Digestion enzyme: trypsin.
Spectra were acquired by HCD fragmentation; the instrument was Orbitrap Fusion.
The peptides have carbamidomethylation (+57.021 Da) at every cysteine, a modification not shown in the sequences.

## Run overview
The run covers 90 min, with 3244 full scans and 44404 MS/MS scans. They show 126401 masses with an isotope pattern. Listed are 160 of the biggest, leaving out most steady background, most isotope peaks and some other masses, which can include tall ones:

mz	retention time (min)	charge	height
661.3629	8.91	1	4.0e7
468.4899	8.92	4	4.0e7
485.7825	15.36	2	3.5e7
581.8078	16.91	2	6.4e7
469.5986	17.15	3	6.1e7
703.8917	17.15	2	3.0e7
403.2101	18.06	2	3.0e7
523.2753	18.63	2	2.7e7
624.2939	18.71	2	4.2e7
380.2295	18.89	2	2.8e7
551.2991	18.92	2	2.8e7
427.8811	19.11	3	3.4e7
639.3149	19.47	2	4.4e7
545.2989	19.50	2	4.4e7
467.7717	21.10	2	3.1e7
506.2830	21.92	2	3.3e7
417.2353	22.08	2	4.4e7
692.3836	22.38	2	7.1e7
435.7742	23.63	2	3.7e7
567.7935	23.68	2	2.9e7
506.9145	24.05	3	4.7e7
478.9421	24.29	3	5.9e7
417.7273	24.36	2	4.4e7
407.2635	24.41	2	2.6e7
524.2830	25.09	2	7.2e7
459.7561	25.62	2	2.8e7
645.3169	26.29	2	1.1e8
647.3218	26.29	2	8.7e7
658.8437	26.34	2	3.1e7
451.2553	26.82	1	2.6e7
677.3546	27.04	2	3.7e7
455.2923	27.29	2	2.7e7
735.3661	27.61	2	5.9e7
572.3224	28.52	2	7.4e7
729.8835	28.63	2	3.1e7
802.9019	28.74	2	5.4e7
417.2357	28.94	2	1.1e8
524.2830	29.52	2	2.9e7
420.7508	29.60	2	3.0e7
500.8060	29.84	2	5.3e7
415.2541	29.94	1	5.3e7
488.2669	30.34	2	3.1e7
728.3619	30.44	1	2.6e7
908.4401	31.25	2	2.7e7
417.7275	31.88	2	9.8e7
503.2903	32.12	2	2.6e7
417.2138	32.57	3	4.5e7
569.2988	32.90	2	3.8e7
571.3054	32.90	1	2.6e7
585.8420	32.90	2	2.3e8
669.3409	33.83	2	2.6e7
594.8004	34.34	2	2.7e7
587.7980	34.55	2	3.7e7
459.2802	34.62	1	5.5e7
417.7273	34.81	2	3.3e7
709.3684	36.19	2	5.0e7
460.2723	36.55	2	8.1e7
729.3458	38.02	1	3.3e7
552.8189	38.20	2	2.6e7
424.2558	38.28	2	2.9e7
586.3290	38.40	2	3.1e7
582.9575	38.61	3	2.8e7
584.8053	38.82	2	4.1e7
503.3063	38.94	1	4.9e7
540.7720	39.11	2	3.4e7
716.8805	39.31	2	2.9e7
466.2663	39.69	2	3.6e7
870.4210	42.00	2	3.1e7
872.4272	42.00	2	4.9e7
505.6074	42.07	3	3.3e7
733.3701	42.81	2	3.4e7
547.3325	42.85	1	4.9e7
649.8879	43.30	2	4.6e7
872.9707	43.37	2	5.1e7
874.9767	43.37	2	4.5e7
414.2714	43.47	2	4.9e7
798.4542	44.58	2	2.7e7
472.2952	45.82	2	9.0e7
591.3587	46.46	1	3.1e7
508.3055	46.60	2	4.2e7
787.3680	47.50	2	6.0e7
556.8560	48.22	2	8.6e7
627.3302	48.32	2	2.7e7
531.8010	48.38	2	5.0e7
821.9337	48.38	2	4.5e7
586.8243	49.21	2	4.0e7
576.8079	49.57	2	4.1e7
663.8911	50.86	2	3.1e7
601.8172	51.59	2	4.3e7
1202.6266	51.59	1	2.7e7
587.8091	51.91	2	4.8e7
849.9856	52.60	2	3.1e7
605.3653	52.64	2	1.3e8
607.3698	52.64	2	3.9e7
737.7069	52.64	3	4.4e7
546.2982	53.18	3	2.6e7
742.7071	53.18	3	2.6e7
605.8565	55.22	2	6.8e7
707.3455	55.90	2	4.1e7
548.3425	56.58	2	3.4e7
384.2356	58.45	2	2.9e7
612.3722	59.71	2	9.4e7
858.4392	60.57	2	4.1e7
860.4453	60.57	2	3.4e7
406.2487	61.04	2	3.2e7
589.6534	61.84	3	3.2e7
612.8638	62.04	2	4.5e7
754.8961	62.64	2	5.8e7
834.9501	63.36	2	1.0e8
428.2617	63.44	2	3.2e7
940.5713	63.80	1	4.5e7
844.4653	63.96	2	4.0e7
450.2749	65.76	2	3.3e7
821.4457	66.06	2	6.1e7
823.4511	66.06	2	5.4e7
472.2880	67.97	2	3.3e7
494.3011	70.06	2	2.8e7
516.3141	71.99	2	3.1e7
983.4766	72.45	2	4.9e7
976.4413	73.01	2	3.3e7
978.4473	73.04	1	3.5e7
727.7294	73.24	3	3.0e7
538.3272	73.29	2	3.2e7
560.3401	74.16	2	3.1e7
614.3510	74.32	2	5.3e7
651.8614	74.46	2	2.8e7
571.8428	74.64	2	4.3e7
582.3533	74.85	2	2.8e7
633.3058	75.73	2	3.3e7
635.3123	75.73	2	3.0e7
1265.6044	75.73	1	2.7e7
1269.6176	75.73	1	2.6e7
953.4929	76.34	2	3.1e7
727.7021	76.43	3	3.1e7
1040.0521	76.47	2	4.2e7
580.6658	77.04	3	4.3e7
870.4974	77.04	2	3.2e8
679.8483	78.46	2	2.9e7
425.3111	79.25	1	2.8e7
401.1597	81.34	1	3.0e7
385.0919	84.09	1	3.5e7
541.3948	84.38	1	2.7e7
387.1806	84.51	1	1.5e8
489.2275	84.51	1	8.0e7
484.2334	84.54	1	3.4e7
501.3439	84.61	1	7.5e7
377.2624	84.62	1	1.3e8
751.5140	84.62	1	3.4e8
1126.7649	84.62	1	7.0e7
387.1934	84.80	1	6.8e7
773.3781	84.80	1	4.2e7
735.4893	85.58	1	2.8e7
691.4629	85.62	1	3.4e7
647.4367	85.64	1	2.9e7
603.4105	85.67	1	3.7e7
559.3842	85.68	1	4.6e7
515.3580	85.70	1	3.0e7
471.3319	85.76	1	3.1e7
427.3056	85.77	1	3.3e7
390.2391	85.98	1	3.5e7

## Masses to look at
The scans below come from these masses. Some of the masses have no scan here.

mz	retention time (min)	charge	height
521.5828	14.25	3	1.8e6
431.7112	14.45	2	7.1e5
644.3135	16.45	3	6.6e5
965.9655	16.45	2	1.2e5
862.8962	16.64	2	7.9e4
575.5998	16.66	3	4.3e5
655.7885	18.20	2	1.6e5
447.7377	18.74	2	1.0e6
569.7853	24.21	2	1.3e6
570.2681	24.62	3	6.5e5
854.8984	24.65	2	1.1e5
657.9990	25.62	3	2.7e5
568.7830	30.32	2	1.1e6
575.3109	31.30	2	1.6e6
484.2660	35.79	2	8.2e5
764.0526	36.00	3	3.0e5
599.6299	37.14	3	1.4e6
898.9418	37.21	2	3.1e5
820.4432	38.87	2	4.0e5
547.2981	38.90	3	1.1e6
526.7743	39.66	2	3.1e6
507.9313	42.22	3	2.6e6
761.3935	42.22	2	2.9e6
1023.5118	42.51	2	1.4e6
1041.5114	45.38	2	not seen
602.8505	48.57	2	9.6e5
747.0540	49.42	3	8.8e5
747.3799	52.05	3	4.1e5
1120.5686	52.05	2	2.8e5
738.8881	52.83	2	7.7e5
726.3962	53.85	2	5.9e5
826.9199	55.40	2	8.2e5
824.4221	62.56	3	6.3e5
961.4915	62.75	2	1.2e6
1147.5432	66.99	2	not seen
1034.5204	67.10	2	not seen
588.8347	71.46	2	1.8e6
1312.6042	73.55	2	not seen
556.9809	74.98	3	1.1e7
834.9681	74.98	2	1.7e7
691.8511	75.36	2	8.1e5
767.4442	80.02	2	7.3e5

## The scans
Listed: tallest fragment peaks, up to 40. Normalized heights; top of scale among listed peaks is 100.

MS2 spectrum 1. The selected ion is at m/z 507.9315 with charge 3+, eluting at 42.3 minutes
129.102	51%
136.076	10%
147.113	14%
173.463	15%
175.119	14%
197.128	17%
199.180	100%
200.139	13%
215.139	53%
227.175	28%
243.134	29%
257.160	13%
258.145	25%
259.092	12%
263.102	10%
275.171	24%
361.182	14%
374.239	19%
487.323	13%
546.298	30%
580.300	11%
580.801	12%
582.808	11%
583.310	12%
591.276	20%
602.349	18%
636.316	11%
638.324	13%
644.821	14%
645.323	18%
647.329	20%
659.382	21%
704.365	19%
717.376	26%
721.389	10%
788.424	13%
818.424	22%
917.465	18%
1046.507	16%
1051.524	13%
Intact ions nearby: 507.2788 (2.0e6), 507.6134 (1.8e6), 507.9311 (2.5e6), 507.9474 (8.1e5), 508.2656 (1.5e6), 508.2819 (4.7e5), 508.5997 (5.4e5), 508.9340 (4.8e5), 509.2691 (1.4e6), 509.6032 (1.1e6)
Match: AKFDELTDDLVQK
Estimated confidence: almost certain
Other possibilities: none close
Explained peaks:
* 147.11 = y1
* 275.17 = y2
* 374.24 = y3
* 487.32 = y4
* 602.35 = y5
* 717.38 = y6
* 818.42 = y7
* 200.14 = b2
* 591.28 = b5
* 704.37 = b6
* 129.10 = y1-H2O
* 257.16 = y2-H2O
* 258.15 = y2-NH3

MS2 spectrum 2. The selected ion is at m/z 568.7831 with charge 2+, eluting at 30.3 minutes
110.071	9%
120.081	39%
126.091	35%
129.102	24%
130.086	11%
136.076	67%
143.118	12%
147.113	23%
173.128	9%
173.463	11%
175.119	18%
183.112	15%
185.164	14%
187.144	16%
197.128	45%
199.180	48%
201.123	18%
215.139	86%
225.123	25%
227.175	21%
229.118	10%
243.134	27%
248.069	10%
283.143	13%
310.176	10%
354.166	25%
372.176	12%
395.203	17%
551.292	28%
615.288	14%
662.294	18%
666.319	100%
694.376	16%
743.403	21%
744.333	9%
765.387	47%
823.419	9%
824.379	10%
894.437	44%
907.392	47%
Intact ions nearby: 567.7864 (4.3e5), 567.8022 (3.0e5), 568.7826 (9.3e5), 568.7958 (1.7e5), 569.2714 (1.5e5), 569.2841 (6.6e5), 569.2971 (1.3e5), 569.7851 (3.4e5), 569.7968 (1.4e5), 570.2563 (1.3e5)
Match: IEEVYNAGNK
Estimated confidence: more likely than not
Other possibilities: none close
Explained peaks:
* 147.11 = y1
* 666.32 = y6
* 765.39 = y7
* 894.44 = y8
* 243.13 = b2
* 372.18 = b3
* 129.10 = y1-H2O
* 130.09 = y1-NH3
* 225.12 = b2-H2O
* 354.17 = b3-H2O
* 215.14 = a2
* 201.12 = internal-EV-CO
* 229.12 = internal-EV
* 136.08 = imm(Y)

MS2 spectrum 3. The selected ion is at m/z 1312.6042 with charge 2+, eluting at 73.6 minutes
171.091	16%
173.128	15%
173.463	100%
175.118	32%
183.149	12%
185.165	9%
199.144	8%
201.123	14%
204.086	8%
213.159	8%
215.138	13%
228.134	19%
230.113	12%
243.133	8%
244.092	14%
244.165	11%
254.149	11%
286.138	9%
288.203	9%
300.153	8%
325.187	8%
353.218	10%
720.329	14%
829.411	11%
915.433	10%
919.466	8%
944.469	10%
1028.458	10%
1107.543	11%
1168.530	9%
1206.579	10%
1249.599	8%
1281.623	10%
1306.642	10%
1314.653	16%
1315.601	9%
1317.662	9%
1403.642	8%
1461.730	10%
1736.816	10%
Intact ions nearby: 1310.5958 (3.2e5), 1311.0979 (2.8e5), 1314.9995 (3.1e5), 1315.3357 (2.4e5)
Match: no peptide assigned

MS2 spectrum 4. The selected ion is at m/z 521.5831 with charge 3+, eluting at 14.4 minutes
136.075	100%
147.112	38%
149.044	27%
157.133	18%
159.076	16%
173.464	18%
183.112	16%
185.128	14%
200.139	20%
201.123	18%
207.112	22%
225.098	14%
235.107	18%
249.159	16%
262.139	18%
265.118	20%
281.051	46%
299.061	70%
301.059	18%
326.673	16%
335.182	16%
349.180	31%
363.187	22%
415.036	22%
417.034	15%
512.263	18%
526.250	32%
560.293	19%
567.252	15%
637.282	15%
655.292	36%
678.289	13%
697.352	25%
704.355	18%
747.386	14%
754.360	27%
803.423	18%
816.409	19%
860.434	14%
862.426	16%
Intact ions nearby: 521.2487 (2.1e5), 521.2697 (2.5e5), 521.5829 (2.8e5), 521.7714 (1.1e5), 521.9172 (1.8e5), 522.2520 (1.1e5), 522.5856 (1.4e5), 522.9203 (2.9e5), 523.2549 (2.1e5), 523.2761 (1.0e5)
Match: DAHKDIEVEYTDK
Estimated confidence: almost certain
Other possibilities: none close
Explained peaks:
* 147.11 = y1
* 262.14 = y2
* 363.19 = y3
* 526.25 = y4
* 655.29 = y5
* 754.36 = y6
* 567.25 = b5
* 637.28 = y5-H2O
* 159.08 = a2
* 136.08 = imm(Y)

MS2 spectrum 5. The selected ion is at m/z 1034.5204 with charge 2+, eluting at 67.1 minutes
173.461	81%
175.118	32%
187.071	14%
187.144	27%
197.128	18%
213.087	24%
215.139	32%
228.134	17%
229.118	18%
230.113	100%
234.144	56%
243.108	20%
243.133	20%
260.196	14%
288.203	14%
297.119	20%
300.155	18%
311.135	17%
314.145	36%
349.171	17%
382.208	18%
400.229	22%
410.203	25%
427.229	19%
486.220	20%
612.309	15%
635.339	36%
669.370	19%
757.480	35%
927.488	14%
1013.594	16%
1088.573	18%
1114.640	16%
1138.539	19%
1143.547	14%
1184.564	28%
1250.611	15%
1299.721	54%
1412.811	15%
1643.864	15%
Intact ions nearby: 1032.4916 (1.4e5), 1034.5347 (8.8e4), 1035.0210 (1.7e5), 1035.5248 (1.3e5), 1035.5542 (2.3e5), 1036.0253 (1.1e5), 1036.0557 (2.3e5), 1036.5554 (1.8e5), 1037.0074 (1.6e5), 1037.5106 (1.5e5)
Match: DALDAVVSRPPFVSFDDSK isolated at M+3
Estimated confidence: highly likely
Other possibilities: none close
Explained peaks:
* 234.14 = y2
* 349.17 = y3
* 1138.54 = y10
* 187.07 = b2
* 300.16 = b3
* 486.22 = b5
* 927.49 = b9

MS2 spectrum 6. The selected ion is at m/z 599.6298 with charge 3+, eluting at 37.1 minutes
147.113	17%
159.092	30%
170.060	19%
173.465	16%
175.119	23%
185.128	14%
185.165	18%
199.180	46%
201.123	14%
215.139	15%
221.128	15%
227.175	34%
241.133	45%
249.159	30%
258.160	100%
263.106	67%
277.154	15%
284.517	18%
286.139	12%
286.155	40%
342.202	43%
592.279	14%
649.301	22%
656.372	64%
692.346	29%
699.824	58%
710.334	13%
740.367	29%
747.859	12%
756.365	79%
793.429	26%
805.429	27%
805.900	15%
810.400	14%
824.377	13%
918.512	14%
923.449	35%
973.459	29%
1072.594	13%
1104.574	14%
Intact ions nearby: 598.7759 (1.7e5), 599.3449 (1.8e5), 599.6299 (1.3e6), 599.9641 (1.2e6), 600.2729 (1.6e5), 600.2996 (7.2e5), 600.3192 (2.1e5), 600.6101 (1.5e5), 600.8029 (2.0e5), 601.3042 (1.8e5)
Match: WVITNTCEHPEAALR
Estimated confidence: almost certain
Other possibilities: none close
Explained peaks:
* 175.12 = y1
* 656.37 = y6
* 793.43 = y7
* 592.28 = y10++
* 649.30 = y11++
* 699.82 = y12++
* 756.37 = y13++
* 805.90 = y14++
* 286.16 = b2
* 747.86 = y13-NH3++
* 258.16 = a2
* 185.13 = internal-AL
* 215.14 = internal-IT
* 159.09 = imm(W)

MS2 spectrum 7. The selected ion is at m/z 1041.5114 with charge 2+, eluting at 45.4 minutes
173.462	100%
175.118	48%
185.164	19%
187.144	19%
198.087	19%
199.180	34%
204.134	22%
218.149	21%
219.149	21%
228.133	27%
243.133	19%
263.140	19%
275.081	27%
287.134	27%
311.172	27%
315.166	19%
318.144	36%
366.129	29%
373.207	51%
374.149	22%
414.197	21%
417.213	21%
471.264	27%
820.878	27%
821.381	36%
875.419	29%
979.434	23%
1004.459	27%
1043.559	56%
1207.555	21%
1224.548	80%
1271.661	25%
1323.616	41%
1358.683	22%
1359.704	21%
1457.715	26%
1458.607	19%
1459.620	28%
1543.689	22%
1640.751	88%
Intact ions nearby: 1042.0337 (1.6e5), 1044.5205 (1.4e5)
Match: LIGSAPGYVGYEEGGQLSER
Estimated confidence: highly likely
Other possibilities: none close
Explained peaks:
* 175.12 = y1
* 875.42 = y8
* 1004.46 = y9
* 1224.55 = y11
* 1323.62 = y12
* 1543.69 = y14
* 1640.75 = y15
* 820.88 = y15++
* 287.13 = y2-NH3
* 199.18 = a2
* 318.14 = internal-PGY
* 417.21 = internal-PGYV
* 821.38 = y15++ 13C

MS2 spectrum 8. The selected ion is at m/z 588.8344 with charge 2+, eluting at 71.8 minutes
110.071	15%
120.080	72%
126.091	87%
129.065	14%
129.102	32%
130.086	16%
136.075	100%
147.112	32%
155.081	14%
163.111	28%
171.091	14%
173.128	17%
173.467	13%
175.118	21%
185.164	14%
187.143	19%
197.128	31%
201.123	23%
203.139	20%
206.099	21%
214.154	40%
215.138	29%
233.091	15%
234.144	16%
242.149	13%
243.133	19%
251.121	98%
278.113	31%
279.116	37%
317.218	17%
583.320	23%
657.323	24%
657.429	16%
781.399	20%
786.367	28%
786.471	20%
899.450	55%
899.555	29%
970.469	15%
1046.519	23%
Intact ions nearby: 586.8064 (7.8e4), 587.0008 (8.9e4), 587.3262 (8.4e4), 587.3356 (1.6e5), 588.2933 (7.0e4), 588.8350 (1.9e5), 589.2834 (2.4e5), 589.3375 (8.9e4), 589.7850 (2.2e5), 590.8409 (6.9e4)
Match: YNLENLLGIK
Estimated confidence: almost certain
Other possibilities: none close
Explained peaks:
* 147.11 = y1
* 317.22 = y3
* 657.43 = y6
* 786.47 = y7
* 899.56 = y8
* 278.11 = b2
* 129.10 = y1-H2O
* 130.09 = y1-NH3
* 136.08 = imm(Y)
Probable co-eluting peptide: MFLEFFESK, charge 2, m/z 589.28; its peaks: y2 234.14, b2 279.12, y5 657.32, y6 786.37, y7 899.45, y8 1046.52

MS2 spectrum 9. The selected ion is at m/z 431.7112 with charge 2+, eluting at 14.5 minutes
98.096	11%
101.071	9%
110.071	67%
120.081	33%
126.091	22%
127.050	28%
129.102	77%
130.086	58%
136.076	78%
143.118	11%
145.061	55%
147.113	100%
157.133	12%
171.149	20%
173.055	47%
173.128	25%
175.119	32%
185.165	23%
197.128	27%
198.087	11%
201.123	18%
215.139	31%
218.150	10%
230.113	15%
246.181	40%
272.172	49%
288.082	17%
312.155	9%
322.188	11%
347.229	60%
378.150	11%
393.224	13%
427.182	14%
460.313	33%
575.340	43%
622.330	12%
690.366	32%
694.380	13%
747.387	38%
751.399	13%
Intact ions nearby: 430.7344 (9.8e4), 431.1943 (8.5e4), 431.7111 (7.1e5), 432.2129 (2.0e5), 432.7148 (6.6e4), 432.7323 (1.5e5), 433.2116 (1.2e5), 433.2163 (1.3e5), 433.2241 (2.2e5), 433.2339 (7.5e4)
Match: N(deam)GDDITVK
Estimated confidence: almost certain
Other possibilities: none close
Explained peaks:
* 147.11 = y1
* 246.18 = y2
* 347.23 = y3
* 460.31 = y4
* 575.34 = y5
* 690.37 = y6
* 747.39 = y7
* 173.06 = b2
* 288.08 = b3
* 129.10 = y1-H2O
* 130.09 = y1-NH3
* 145.06 = a2
* 173.13 = internal-TV-CO
* 197.13 = internal-IT-H2O
* 201.12 = internal-TV
* 215.14 = internal-IT

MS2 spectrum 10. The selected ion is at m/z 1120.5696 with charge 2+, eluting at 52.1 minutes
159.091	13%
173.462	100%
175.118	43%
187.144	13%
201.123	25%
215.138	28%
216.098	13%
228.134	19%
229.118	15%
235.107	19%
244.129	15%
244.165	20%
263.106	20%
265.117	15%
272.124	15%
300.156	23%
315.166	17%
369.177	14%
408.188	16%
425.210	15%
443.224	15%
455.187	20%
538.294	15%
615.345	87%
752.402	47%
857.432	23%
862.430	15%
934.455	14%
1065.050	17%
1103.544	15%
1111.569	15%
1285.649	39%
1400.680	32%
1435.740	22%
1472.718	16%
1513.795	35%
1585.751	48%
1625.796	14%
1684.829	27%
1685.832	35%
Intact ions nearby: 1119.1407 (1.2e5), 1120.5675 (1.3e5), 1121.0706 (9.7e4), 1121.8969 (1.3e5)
Match: SVGAQLVNAN(deam)GEAYIHPLETR
Estimated confidence: almost certain
Other possibilities: none close
Explained peaks:
* 175.12 = y1
* 615.35 = y5
* 752.40 = y6
* 1285.65 = y11
* 1400.68 = y12
* 1585.75 = y14
* 1684.83 = y15
* 244.13 = b3
* 315.17 = b4
* 443.22 = b5
* 1625.80 = b16
* 425.21 = b5-H2O
* 538.29 = b6-H2O
* 1111.57 = precursor-H2O++
* 228.13 = internal-VGA
* 235.11 = internal-AY
* 1685.83 = y15 13C

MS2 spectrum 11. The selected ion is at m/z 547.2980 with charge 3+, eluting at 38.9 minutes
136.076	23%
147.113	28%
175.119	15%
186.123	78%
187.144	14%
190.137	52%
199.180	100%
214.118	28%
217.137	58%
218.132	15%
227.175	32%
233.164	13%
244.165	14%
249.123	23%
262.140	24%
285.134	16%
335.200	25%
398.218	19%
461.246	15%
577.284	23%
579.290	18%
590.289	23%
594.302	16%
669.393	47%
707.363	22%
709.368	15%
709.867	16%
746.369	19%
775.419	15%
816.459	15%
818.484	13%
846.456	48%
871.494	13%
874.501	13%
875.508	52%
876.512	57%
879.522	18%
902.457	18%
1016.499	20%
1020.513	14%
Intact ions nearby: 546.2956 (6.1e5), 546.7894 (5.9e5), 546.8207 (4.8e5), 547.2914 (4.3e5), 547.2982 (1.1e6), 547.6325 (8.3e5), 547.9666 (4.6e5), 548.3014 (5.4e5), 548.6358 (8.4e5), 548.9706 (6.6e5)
Match: IILFHNGVIQQDDK
Estimated confidence: almost certain
Other possibilities: none close
Explained peaks:
* 147.11 = y1
* 262.14 = y2
* 746.37 = y6
* 902.46 = y8
* 1016.50 = y9
* 577.28 = y10++
* 707.36 = y12++
* 227.18 = b2
* 876.51 = b8-H2O
* 199.18 = a2
* 398.22 = internal-LFH

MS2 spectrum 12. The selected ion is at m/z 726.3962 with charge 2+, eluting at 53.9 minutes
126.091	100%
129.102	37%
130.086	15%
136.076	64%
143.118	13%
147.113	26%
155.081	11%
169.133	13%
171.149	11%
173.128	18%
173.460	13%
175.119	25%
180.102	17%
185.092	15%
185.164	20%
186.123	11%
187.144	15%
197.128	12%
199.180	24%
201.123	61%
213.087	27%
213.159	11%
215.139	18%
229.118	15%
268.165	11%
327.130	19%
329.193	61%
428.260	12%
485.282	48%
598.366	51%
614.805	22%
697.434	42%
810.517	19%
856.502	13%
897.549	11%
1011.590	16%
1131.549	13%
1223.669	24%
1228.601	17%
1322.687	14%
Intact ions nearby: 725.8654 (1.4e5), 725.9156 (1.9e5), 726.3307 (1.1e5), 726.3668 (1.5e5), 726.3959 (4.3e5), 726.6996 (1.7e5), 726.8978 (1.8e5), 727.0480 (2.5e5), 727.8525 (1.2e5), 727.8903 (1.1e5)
Match: DIPDNSLVLGVPGR
Estimated confidence: almost certain
Other possibilities: none close
Explained peaks:
* 175.12 = y1
* 329.19 = y3
* 428.26 = y4
* 485.28 = y5
* 598.37 = y6
* 697.43 = y7
* 810.52 = y8
* 897.55 = y9
* 1011.59 = y10
* 1223.67 = y12
* 229.12 = b2
* 201.12 = a2
* 327.13 = internal-PDN

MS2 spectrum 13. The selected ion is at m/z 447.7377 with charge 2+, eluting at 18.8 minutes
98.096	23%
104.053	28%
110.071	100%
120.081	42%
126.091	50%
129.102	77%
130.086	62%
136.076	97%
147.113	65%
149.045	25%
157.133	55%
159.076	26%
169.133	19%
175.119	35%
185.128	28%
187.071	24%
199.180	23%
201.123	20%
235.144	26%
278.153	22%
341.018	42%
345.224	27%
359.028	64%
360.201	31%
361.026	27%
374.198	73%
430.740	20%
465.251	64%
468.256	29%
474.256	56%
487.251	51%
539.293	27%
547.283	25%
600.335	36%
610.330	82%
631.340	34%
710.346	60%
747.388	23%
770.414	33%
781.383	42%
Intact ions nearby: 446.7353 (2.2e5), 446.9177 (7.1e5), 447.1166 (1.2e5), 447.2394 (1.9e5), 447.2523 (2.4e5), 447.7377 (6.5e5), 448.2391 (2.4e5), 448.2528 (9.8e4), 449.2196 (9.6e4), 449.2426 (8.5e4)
Match: IAYSDGLR
Estimated confidence: almost certain
Other possibilities: none close
Explained peaks:
* 175.12 = y1
* 345.22 = y3
* 547.28 = y5
* 710.35 = y6
* 781.38 = y7
* 185.13 = b2
* 157.13 = a2
* 136.08 = imm(Y)

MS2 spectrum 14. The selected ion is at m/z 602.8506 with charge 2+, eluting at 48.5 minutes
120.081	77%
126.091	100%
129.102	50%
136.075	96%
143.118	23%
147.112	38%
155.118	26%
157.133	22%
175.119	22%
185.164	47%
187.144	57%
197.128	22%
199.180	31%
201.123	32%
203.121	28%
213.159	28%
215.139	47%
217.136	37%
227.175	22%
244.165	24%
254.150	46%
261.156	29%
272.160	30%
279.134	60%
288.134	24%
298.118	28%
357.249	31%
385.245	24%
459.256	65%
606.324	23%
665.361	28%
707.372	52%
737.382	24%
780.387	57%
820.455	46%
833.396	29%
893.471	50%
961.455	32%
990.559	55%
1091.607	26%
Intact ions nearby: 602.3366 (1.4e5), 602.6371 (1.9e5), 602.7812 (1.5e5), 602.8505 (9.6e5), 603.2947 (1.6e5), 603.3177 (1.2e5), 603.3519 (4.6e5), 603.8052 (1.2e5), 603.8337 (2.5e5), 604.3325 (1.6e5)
Match: ITGLITFPTNK
Estimated confidence: almost certain
Other possibilities: none close
Explained peaks:
* 147.11 = y1
* 261.16 = y2
* 459.26 = y4
* 606.32 = y5
* 707.37 = y6
* 820.46 = y7
* 990.56 = y9
* 1091.61 = y10
* 215.14 = b2
* 272.16 = b3
* 385.25 = b4
* 129.10 = y1-H2O
* 197.13 = b2-H2O
* 254.15 = b3-H2O
* 187.14 = a2
* 244.17 = a3
* 357.25 = a4
* 199.18 = internal-LI-CO
* 227.18 = internal-LI
* 120.08 = imm(F)

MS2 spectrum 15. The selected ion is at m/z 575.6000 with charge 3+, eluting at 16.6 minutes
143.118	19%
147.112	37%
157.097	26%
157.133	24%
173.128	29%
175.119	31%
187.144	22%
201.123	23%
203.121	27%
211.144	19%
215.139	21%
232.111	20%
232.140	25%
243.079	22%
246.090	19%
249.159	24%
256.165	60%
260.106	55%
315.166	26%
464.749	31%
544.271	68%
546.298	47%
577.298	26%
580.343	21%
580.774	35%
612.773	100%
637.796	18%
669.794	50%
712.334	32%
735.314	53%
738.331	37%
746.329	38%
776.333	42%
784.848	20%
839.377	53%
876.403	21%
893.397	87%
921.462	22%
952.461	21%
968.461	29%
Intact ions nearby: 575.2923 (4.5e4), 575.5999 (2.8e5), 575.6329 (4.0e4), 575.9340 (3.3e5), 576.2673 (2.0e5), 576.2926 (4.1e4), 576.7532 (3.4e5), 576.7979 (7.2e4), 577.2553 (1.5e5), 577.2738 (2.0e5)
Match: GVVMNPVDHPM(ox)GGGEGR
Estimated confidence: highly likely
Other possibilities: none close
Explained peaks:
* 175.12 = y1
* 232.14 = y2
* 776.33 = y8
* 612.77 = y12++
* 669.79 = y13++
* 735.31 = y14++
* 784.85 = y15++
* 157.10 = b2
* 256.17 = b3
* 712.33 = y8-CH4SO
* 580.77 = y12-CH4SO++
* 637.80 = y13-CH4SO++

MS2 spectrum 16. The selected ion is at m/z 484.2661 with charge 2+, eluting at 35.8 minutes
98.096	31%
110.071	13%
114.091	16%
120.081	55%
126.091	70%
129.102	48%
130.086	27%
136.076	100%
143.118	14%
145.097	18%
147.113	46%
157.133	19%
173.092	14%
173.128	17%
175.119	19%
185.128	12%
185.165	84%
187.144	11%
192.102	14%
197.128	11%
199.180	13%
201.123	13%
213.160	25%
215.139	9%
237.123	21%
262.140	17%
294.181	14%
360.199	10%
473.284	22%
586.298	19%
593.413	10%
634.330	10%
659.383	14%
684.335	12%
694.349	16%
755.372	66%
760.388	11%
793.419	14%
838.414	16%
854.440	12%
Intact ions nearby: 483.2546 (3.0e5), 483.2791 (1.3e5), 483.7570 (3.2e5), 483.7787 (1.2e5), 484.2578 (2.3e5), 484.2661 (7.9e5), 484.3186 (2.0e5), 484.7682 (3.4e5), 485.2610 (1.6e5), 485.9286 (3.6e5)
Match: IVAGGEFFK
Estimated confidence: almost certain
Other possibilities: none close
Explained peaks:
* 147.11 = y1
* 294.18 = y2
* 684.34 = y6
* 755.37 = y7
* 854.44 = y8
* 213.16 = b2
* 129.10 = y1-H2O
* 130.09 = y1-NH3
* 185.17 = a2
* 120.08 = imm(F)

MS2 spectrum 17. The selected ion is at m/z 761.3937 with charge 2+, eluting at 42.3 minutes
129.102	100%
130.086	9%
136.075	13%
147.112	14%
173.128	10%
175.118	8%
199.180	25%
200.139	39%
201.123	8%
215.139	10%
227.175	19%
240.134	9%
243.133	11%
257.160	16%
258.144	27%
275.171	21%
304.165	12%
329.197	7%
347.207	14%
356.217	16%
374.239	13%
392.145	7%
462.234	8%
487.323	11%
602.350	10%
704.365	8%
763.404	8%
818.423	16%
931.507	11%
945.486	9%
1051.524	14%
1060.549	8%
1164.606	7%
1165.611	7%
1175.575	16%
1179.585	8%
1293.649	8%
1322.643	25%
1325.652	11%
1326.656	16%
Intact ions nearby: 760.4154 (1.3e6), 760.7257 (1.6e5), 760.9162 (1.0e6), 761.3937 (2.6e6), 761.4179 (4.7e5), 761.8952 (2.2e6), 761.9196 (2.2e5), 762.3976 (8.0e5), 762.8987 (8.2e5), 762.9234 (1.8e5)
Same neutral mass as scan 1, in a different charge state and at about the same time. The peaks in common include that scan's b2, b6, y1, y2, y3, y4, y5 and y7.
Match: AKFDELTDDLVQK
Estimated confidence: almost certain
Other possibilities: none close
Explained peaks:
* 147.11 = y1
* 275.17 = y2
* 374.24 = y3
* 487.32 = y4
* 602.35 = y5
* 818.42 = y7
* 931.51 = y8
* 1060.55 = y9
* 1175.58 = y10
* 1322.64 = y11
* 200.14 = b2
* 347.21 = b3
* 462.23 = b4
* 704.37 = b6
* 129.10 = y1-H2O
* 130.09 = y1-NH3
* 257.16 = y2-H2O
* 258.14 = y2-NH3
* 329.20 = b3-H2O
* 215.14 = internal-LT
* 243.13 = internal-EL
* 392.15 = internal-FDE

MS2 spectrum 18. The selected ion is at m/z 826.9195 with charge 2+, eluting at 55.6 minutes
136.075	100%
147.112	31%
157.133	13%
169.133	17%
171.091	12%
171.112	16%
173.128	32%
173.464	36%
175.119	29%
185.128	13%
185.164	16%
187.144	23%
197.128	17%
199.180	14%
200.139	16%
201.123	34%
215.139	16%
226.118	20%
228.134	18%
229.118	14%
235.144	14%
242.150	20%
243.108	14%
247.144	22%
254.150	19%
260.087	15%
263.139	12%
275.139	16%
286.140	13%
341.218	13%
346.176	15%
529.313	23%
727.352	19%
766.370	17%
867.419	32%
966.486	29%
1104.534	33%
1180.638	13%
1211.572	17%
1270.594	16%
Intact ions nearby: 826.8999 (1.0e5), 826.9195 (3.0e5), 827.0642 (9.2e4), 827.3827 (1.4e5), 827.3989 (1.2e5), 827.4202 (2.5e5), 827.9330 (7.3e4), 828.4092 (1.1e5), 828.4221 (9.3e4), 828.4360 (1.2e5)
Match: unassigned

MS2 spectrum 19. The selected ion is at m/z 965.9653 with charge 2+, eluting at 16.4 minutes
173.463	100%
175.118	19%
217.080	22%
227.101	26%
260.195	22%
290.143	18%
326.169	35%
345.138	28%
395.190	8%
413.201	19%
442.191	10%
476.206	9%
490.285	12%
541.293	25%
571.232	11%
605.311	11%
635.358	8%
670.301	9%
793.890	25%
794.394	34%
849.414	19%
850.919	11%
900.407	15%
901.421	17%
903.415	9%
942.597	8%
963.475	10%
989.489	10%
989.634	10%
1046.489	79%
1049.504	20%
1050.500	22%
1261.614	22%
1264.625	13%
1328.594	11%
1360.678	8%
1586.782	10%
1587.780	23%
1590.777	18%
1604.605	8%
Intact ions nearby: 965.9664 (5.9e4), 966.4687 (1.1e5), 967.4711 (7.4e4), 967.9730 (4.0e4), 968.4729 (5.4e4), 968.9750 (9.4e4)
Match: SEQPEVSKPASADDTEIK
Estimated confidence: almost certain
Other possibilities: none close
Explained peaks:
* 260.20 = y2
* 490.29 = y4
* 605.31 = y5
* 1046.49 = y10
* 1261.61 = y12
* 1360.68 = y13
* 1586.78 = y15
* 793.89 = y15++
* 217.08 = b2
* 345.14 = b3
* 442.19 = b4
* 571.23 = b5
* 670.30 = b6
* 849.41 = y16-NH3++
* 326.17 = internal-PEV
* 413.20 = internal-PEVS
* 541.29 = internal-PEVSK
* 794.39 = y15++ 13C

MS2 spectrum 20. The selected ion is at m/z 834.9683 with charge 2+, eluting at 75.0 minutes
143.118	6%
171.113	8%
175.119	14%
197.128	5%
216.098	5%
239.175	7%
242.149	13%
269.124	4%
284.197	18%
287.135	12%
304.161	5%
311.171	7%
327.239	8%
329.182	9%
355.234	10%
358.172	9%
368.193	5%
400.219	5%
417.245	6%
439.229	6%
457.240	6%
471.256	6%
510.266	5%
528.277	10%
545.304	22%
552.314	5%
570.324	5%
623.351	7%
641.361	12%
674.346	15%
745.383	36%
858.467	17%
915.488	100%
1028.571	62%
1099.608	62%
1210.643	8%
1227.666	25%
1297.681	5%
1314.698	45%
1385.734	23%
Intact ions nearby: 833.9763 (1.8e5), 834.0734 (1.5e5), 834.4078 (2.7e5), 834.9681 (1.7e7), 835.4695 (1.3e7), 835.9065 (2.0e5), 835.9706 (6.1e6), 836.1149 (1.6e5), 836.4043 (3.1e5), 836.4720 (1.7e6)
Match: IGIASQALGLAEGALER
Estimated confidence: almost certain
Other possibilities: none close
Explained peaks:
* 175.12 = y1
* 304.16 = y2
* 417.25 = y3
* 545.30 = y5
* 674.35 = y6
* 745.38 = y7
* 858.47 = y8
* 915.49 = y9
* 1028.57 = y10
* 1099.61 = y11
* 1227.67 = y12
* 1314.70 = y13
* 1385.73 = y14
* 171.11 = b2
* 284.20 = b3
* 355.23 = b4
* 570.32 = b6
* 641.36 = b7
* 287.14 = y2-NH3
* 400.22 = y3-NH3
* 471.26 = y4-NH3
* 528.28 = y5-NH3
* 1210.64 = y12-NH3
* 1297.68 = y13-NH3
* 552.31 = b6-H2O
* 623.35 = b7-H2O
* 143.12 = a2
* 327.24 = a4
* 216.10 = internal-SQ
* 242.15 = internal-GIA
* 329.18 = internal-GIAS
* 358.17 = internal-ASQA

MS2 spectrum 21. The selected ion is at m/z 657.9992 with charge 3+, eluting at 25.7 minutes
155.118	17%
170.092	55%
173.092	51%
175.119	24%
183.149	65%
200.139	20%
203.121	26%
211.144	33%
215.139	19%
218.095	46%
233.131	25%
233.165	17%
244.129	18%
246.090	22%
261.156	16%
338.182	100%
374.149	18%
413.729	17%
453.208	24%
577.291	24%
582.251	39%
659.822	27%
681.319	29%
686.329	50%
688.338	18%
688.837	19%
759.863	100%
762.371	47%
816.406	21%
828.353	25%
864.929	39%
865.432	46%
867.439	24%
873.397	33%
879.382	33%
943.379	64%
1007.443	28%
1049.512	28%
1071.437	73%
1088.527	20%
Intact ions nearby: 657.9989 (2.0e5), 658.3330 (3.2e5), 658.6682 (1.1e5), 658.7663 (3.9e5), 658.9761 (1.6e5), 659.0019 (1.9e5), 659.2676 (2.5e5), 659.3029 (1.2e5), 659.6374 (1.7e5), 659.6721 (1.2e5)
Match: TAAPIFGGGGGGRPNMAQAGGK
Estimated confidence: highly likely
Other possibilities: none close
Explained peaks:
* 261.16 = y3
* 686.33 = y16++
* 759.86 = y17++
* 816.41 = y18++
* 864.93 = y19++
* 173.09 = b2
* 244.13 = b3
* 865.43 = y19++ 13C
Probable co-eluting peptide: NMQDM(ox)VEDYR, charge 2, m/z 658.77; its peaks: y1 175.12, b2 246.09, y2 338.18, b3 374.15, y3 453.21, y4 582.25, y5 681.32, y6 828.35, y7 943.38, y8 1071.44

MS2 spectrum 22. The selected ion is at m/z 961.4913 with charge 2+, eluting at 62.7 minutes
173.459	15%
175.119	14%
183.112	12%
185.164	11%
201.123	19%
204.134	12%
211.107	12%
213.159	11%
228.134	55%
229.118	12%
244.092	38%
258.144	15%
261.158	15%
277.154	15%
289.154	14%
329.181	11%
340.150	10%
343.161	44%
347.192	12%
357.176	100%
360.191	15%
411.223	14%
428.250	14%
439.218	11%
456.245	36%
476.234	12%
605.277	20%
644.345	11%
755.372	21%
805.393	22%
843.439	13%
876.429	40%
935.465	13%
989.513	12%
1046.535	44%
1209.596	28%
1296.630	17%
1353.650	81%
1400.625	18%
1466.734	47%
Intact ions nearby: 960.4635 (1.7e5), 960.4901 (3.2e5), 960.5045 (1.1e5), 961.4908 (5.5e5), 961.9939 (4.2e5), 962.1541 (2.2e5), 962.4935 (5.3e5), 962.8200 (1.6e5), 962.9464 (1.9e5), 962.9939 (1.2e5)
Match: INAVLN(deam)SYGIASLEEAEK
Estimated confidence: highly likely
Other possibilities: none close
Explained peaks:
* 347.19 = y3
* 476.23 = y4
* 605.28 = y5
* 805.39 = y7
* 989.51 = y9
* 1209.60 = y11
* 1296.63 = y12
* 228.13 = b2
* 258.14 = y2-H2O
* 329.18 = y3-H2O
* 211.11 = b2-NH3

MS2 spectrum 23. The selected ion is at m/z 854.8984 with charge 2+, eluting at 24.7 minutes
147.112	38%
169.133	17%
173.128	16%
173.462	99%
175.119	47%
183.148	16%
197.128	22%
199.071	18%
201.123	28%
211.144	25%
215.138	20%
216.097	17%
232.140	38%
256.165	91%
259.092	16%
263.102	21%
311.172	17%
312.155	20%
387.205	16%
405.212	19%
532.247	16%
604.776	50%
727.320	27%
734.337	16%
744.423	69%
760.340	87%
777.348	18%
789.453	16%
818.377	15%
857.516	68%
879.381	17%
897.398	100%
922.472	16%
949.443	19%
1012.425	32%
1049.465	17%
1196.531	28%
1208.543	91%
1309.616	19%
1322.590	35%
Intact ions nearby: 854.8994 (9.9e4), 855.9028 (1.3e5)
Compared with scan 15, the neutral mass is about 16.00 Da lighter. The peaks in common include that scan's b3, y1 and y2. Shifted by that mass, divided by the ion's charge: scan 15's y8 to 760.34, y12++ to 604.78, y14++ to 727.32.
Match: GVVMNPVDHPMGGGEGR
Estimated confidence: almost certain
Other possibilities: none close
Explained peaks:
* 175.12 = y1
* 232.14 = y2
* 532.25 = y6
* 760.34 = y8
* 897.40 = y9
* 1012.43 = y10
* 1208.54 = y12
* 604.78 = y12++
* 1322.59 = y13
* 727.32 = y14++
* 256.17 = b3
* 387.21 = b4
* 879.38 = y9-H2O
* 169.13 = internal-PV-CO
* 197.13 = internal-PV
* 311.17 = internal-NPV
* 312.16 = internal-PVD

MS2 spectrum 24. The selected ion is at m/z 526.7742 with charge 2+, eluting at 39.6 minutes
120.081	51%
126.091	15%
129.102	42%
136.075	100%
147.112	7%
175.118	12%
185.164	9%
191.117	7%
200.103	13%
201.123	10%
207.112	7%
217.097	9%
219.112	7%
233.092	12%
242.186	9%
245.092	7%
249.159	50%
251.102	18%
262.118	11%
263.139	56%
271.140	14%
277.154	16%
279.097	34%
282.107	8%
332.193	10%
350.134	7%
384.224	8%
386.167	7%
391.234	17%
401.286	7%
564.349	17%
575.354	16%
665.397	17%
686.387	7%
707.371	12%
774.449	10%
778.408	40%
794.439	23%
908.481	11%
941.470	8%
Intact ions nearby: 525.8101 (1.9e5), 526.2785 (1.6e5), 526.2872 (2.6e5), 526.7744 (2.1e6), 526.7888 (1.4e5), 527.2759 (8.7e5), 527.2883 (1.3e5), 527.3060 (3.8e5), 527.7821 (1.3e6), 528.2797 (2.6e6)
Match: YDAQALKPF
Estimated confidence: almost certain
Other possibilities: none close
Explained peaks:
* 263.14 = y2
* 391.23 = y3
* 575.35 = y5
* 774.45 = y7
* 279.10 = b2
* 350.13 = b3
* 686.39 = y6-NH3
* 251.10 = a2
* 200.10 = internal-AQ
* 242.19 = internal-LK
* 271.14 = internal-AQA
* 384.22 = internal-AQAL
* 386.17 = internal-DAQA
* 120.08 = imm(F)
* 136.08 = imm(Y)

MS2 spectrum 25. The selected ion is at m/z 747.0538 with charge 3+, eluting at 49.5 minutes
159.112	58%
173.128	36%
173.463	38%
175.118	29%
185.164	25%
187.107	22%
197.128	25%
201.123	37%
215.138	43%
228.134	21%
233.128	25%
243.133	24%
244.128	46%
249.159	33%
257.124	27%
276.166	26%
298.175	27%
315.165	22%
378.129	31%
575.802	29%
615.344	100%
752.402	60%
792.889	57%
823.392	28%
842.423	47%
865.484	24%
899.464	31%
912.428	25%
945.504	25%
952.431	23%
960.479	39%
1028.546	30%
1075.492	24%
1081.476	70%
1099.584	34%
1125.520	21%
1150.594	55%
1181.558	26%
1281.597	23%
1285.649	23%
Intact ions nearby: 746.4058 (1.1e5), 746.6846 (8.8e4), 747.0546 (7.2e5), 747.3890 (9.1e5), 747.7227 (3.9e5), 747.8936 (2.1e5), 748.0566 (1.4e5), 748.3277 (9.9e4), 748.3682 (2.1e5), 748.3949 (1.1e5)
Relative to scan 10, the neutral mass is about 0.99 Da lighter. Shared peaks include scan 10's b3, b4, y1, y5, y6 and y11.
Match: SVGAQLVNANGEAYIHPLETR
Estimated confidence: almost certain
Other possibilities: none close
Explained peaks:
* 175.12 = y1
* 276.17 = y2
* 615.34 = y5
* 752.40 = y6
* 865.48 = y7
* 1028.55 = y8
* 1099.58 = y9
* 1285.65 = y11
* 792.89 = y14++
* 842.42 = y15++
* 187.11 = b2
* 244.13 = b3
* 315.17 = b4
* 159.11 = a2
* 215.14 = internal-LE-CO
* 228.13 = internal-VGA
* 243.13 = internal-LE
* 257.12 = internal-GAQ

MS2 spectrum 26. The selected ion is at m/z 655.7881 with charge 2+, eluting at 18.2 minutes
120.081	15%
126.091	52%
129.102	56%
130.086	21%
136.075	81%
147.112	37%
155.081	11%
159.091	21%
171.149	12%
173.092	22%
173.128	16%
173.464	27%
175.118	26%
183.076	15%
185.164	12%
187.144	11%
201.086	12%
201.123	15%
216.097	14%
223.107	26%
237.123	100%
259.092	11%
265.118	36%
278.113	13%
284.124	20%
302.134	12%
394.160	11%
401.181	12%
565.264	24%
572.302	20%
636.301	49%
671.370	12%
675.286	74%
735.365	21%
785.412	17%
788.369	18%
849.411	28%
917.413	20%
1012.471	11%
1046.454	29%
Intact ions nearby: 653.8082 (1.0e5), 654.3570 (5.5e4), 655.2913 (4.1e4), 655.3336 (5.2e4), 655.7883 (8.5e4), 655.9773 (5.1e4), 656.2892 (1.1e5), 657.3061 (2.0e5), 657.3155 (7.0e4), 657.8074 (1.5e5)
Match: TYEELPENCR
Estimated confidence: almost certain
Other possibilities: none close
Explained peaks:
* 175.12 = y1
* 675.29 = y5
* 788.37 = y6
* 917.41 = y7
* 1046.45 = y8
* 265.12 = b2
* 394.16 = b3
* 237.12 = a2
* 136.08 = imm(Y)

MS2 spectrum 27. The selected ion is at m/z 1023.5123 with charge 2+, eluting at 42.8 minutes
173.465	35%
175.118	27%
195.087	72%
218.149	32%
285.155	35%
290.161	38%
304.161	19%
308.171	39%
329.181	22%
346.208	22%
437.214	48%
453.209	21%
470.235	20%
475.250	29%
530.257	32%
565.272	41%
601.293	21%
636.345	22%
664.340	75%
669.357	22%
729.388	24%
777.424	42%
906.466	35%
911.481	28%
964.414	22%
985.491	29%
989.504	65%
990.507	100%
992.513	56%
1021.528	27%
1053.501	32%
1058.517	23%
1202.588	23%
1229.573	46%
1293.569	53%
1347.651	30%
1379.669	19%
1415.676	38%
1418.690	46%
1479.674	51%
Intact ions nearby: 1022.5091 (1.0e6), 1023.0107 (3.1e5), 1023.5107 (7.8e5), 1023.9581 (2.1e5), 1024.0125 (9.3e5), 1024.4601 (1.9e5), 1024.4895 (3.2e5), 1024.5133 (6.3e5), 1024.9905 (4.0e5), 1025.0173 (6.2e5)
Match: LGTGEAVAFENIDKAPEER
Estimated confidence: almost certain
Other possibilities: none close
Explained peaks:
* 175.12 = y1
* 304.16 = y2
* 530.26 = y4
* 601.29 = y5
* 729.39 = y6
* 1347.65 = y11
* 1418.69 = y12
* 329.18 = b4

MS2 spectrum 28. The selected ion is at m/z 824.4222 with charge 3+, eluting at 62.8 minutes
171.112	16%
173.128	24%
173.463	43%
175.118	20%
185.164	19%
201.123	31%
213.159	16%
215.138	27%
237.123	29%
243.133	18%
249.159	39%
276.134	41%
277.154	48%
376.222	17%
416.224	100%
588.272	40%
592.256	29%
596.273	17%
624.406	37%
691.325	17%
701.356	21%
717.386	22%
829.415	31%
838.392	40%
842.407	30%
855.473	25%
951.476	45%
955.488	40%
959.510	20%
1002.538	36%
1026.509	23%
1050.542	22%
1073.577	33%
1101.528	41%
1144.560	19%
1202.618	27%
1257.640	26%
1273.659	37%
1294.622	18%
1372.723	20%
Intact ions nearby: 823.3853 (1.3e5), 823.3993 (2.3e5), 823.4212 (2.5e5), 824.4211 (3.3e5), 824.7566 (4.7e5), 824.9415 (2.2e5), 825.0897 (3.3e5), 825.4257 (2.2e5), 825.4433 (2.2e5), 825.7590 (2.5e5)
Match: FQMAGYHPVILIGGGTGAIGDPSGR
Estimated confidence: highly likely
Other possibilities: none close
Explained peaks:
* 175.12 = y1
* 416.22 = y4
* 588.27 = y6
* 701.36 = y7
* 829.42 = y9
* 1101.53 = y13
* 276.13 = b2
* 1144.56 = b10
* 1257.64 = b11

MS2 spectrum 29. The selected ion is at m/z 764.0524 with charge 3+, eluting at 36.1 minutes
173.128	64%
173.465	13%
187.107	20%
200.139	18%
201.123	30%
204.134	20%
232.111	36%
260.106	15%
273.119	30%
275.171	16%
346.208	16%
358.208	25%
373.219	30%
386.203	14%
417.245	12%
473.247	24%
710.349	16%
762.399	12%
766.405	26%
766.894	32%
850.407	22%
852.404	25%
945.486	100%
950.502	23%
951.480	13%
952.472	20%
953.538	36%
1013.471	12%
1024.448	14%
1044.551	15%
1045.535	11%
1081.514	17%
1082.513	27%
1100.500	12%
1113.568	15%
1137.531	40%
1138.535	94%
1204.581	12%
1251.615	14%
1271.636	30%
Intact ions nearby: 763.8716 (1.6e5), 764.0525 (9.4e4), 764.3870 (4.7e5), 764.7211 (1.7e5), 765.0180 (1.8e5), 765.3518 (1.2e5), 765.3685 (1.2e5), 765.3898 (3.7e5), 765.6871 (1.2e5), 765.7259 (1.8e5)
Match: TVGNSKPAAM(ox)ICVPSGVTEVEK
Estimated confidence: about even
Other possibilities: none close
Explained peaks:
* 945.49 = y9
* 473.25 = y9++
* 1044.55 = y10
* 1204.58 = y11
* 201.12 = b2
* 951.48 = y18-NH3++
* 173.13 = a2
Probable co-eluting peptide: TLHPDNM(ox)AAGPASYGMTDTLGR, charge 3, m/z 764.69; its peaks: y8 850.41, y9 1013.47, b10 1024.45, y10 1100.50

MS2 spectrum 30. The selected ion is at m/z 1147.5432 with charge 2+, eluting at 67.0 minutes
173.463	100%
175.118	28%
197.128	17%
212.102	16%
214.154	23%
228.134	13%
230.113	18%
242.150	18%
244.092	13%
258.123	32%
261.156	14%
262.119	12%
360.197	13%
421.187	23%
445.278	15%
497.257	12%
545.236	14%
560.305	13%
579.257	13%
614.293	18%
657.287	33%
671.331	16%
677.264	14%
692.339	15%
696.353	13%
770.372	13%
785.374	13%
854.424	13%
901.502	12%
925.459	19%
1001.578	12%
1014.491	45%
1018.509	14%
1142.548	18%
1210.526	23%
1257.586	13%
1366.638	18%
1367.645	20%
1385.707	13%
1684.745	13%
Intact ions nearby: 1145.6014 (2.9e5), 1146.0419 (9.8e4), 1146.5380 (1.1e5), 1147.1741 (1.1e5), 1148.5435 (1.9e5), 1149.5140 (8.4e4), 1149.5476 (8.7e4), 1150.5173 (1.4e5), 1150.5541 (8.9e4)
Match: QIFNQMYGEESLYQDALNK isolated at M+3
Estimated confidence: highly likely
Other possibilities: none close
Explained peaks:
* 261.16 = y2
* 445.28 = y4
* 560.31 = y5
* 242.15 = b2
* 671.33 = y6-NH3
* 614.29 = b5-NH3
* 214.15 = a2

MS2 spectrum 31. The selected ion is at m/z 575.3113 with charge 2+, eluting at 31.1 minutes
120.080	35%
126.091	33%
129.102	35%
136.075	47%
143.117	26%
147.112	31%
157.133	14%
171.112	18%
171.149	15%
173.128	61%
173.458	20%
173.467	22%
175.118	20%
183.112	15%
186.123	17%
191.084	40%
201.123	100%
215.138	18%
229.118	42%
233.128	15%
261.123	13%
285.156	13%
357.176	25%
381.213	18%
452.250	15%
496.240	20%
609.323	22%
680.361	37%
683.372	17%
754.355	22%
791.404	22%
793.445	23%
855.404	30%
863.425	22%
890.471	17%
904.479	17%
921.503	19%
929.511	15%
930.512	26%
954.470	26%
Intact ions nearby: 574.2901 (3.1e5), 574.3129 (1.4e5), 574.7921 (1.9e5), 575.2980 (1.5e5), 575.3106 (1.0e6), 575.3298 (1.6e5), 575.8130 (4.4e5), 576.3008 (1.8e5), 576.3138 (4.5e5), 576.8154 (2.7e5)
Match: VEQLAIDYAK
Estimated confidence: almost certain
Other possibilities: none close
Explained peaks:
* 147.11 = y1
* 381.21 = y3
* 496.24 = y4
* 609.32 = y5
* 680.36 = y6
* 793.45 = y7
* 921.50 = y8
* 229.12 = b2
* 357.18 = b3
* 129.10 = y1-H2O
* 904.48 = y8-NH3
* 452.25 = b4-H2O
* 201.12 = a2
* 136.08 = imm(Y)

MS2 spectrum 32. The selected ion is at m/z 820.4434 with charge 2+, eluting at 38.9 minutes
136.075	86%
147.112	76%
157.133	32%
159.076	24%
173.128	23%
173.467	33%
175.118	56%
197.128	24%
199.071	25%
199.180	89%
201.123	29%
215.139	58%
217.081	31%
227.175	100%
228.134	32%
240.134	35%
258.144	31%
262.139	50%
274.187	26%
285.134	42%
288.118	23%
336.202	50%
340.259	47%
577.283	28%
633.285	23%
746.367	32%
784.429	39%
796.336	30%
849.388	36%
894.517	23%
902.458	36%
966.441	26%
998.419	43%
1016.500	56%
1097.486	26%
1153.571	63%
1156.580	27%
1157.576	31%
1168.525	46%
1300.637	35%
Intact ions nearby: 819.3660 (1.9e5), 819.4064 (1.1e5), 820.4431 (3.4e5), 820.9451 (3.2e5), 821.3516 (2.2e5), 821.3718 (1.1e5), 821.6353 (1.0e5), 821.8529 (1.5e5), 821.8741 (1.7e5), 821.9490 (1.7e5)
Same neutral mass as scan 11, in a different charge state and at about the same time. Recurring here: that scan's b2, y1, y2, y6, y8, y9 and y10++.
Match: IILFHNGVIQQDDK
Estimated confidence: almost certain
Other possibilities: none close
Explained peaks:
* 147.11 = y1
* 262.14 = y2
* 633.29 = y5
* 746.37 = y6
* 902.46 = y8
* 1016.50 = y9
* 577.28 = y10++
* 1300.64 = y11
* 227.18 = b2
* 340.26 = b3
* 894.52 = b8
* 199.18 = a2
* 285.13 = internal-FH

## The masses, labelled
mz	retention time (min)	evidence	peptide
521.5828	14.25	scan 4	DAHKDIEVEYTDK
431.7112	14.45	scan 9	N(deam)GDDITVK
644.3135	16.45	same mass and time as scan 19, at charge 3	SEQPEVSKPASADDTEIK
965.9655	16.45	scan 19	SEQPEVSKPASADDTEIK
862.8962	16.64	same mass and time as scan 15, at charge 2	GVVMNPVDHPM(ox)GGGEGR
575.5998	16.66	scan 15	GVVMNPVDHPM(ox)GGGEGR
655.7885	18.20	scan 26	TYEELPENCR
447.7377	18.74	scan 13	IAYSDGLR
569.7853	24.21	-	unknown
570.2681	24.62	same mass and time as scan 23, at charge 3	GVVMNPVDHPMGGGEGR
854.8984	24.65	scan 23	GVVMNPVDHPMGGGEGR
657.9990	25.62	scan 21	TAAPIFGGGGGGRPNMAQAGGK
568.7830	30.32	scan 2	IEEVYNAGNK (uncertain)
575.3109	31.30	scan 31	VEQLAIDYAK
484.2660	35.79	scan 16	IVAGGEFFK
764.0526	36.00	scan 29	TVGNSKPAAM(ox)ICVPSGVTEVEK (uncertain)
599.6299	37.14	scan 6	WVITNTCEHPEAALR
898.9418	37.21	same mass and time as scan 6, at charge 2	WVITNTCEHPEAALR
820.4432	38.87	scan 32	IILFHNGVIQQDDK
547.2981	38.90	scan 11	IILFHNGVIQQDDK
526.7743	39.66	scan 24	YDAQALKPF
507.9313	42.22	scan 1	AKFDELTDDLVQK
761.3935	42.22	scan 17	AKFDELTDDLVQK
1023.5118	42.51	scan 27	LGTGEAVAFENIDKAPEER
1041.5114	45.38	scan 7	LIGSAPGYVGYEEGGQLSER
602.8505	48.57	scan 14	ITGLITFPTNK
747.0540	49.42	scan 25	SVGAQLVNANGEAYIHPLETR
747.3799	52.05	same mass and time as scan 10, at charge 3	SVGAQLVNAN(deam)GEAYIHPLETR
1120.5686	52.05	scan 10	SVGAQLVNAN(deam)GEAYIHPLETR
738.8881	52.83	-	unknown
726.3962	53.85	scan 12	DIPDNSLVLGVPGR
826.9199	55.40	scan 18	unknown
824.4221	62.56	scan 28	FQMAGYHPVILIGGGTGAIGDPSGR
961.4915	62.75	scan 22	INAVLN(deam)SYGIASLEEAEK
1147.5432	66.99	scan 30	QIFNQMYGEESLYQDALNK isolated at M+3
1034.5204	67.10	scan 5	DALDAVVSRPPFVSFDDSK isolated at M+3
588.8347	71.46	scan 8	YNLENLLGIK
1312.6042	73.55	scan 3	unknown
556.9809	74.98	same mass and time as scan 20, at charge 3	IGIASQALGLAEGALER
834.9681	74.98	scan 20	IGIASQALGLAEGALER
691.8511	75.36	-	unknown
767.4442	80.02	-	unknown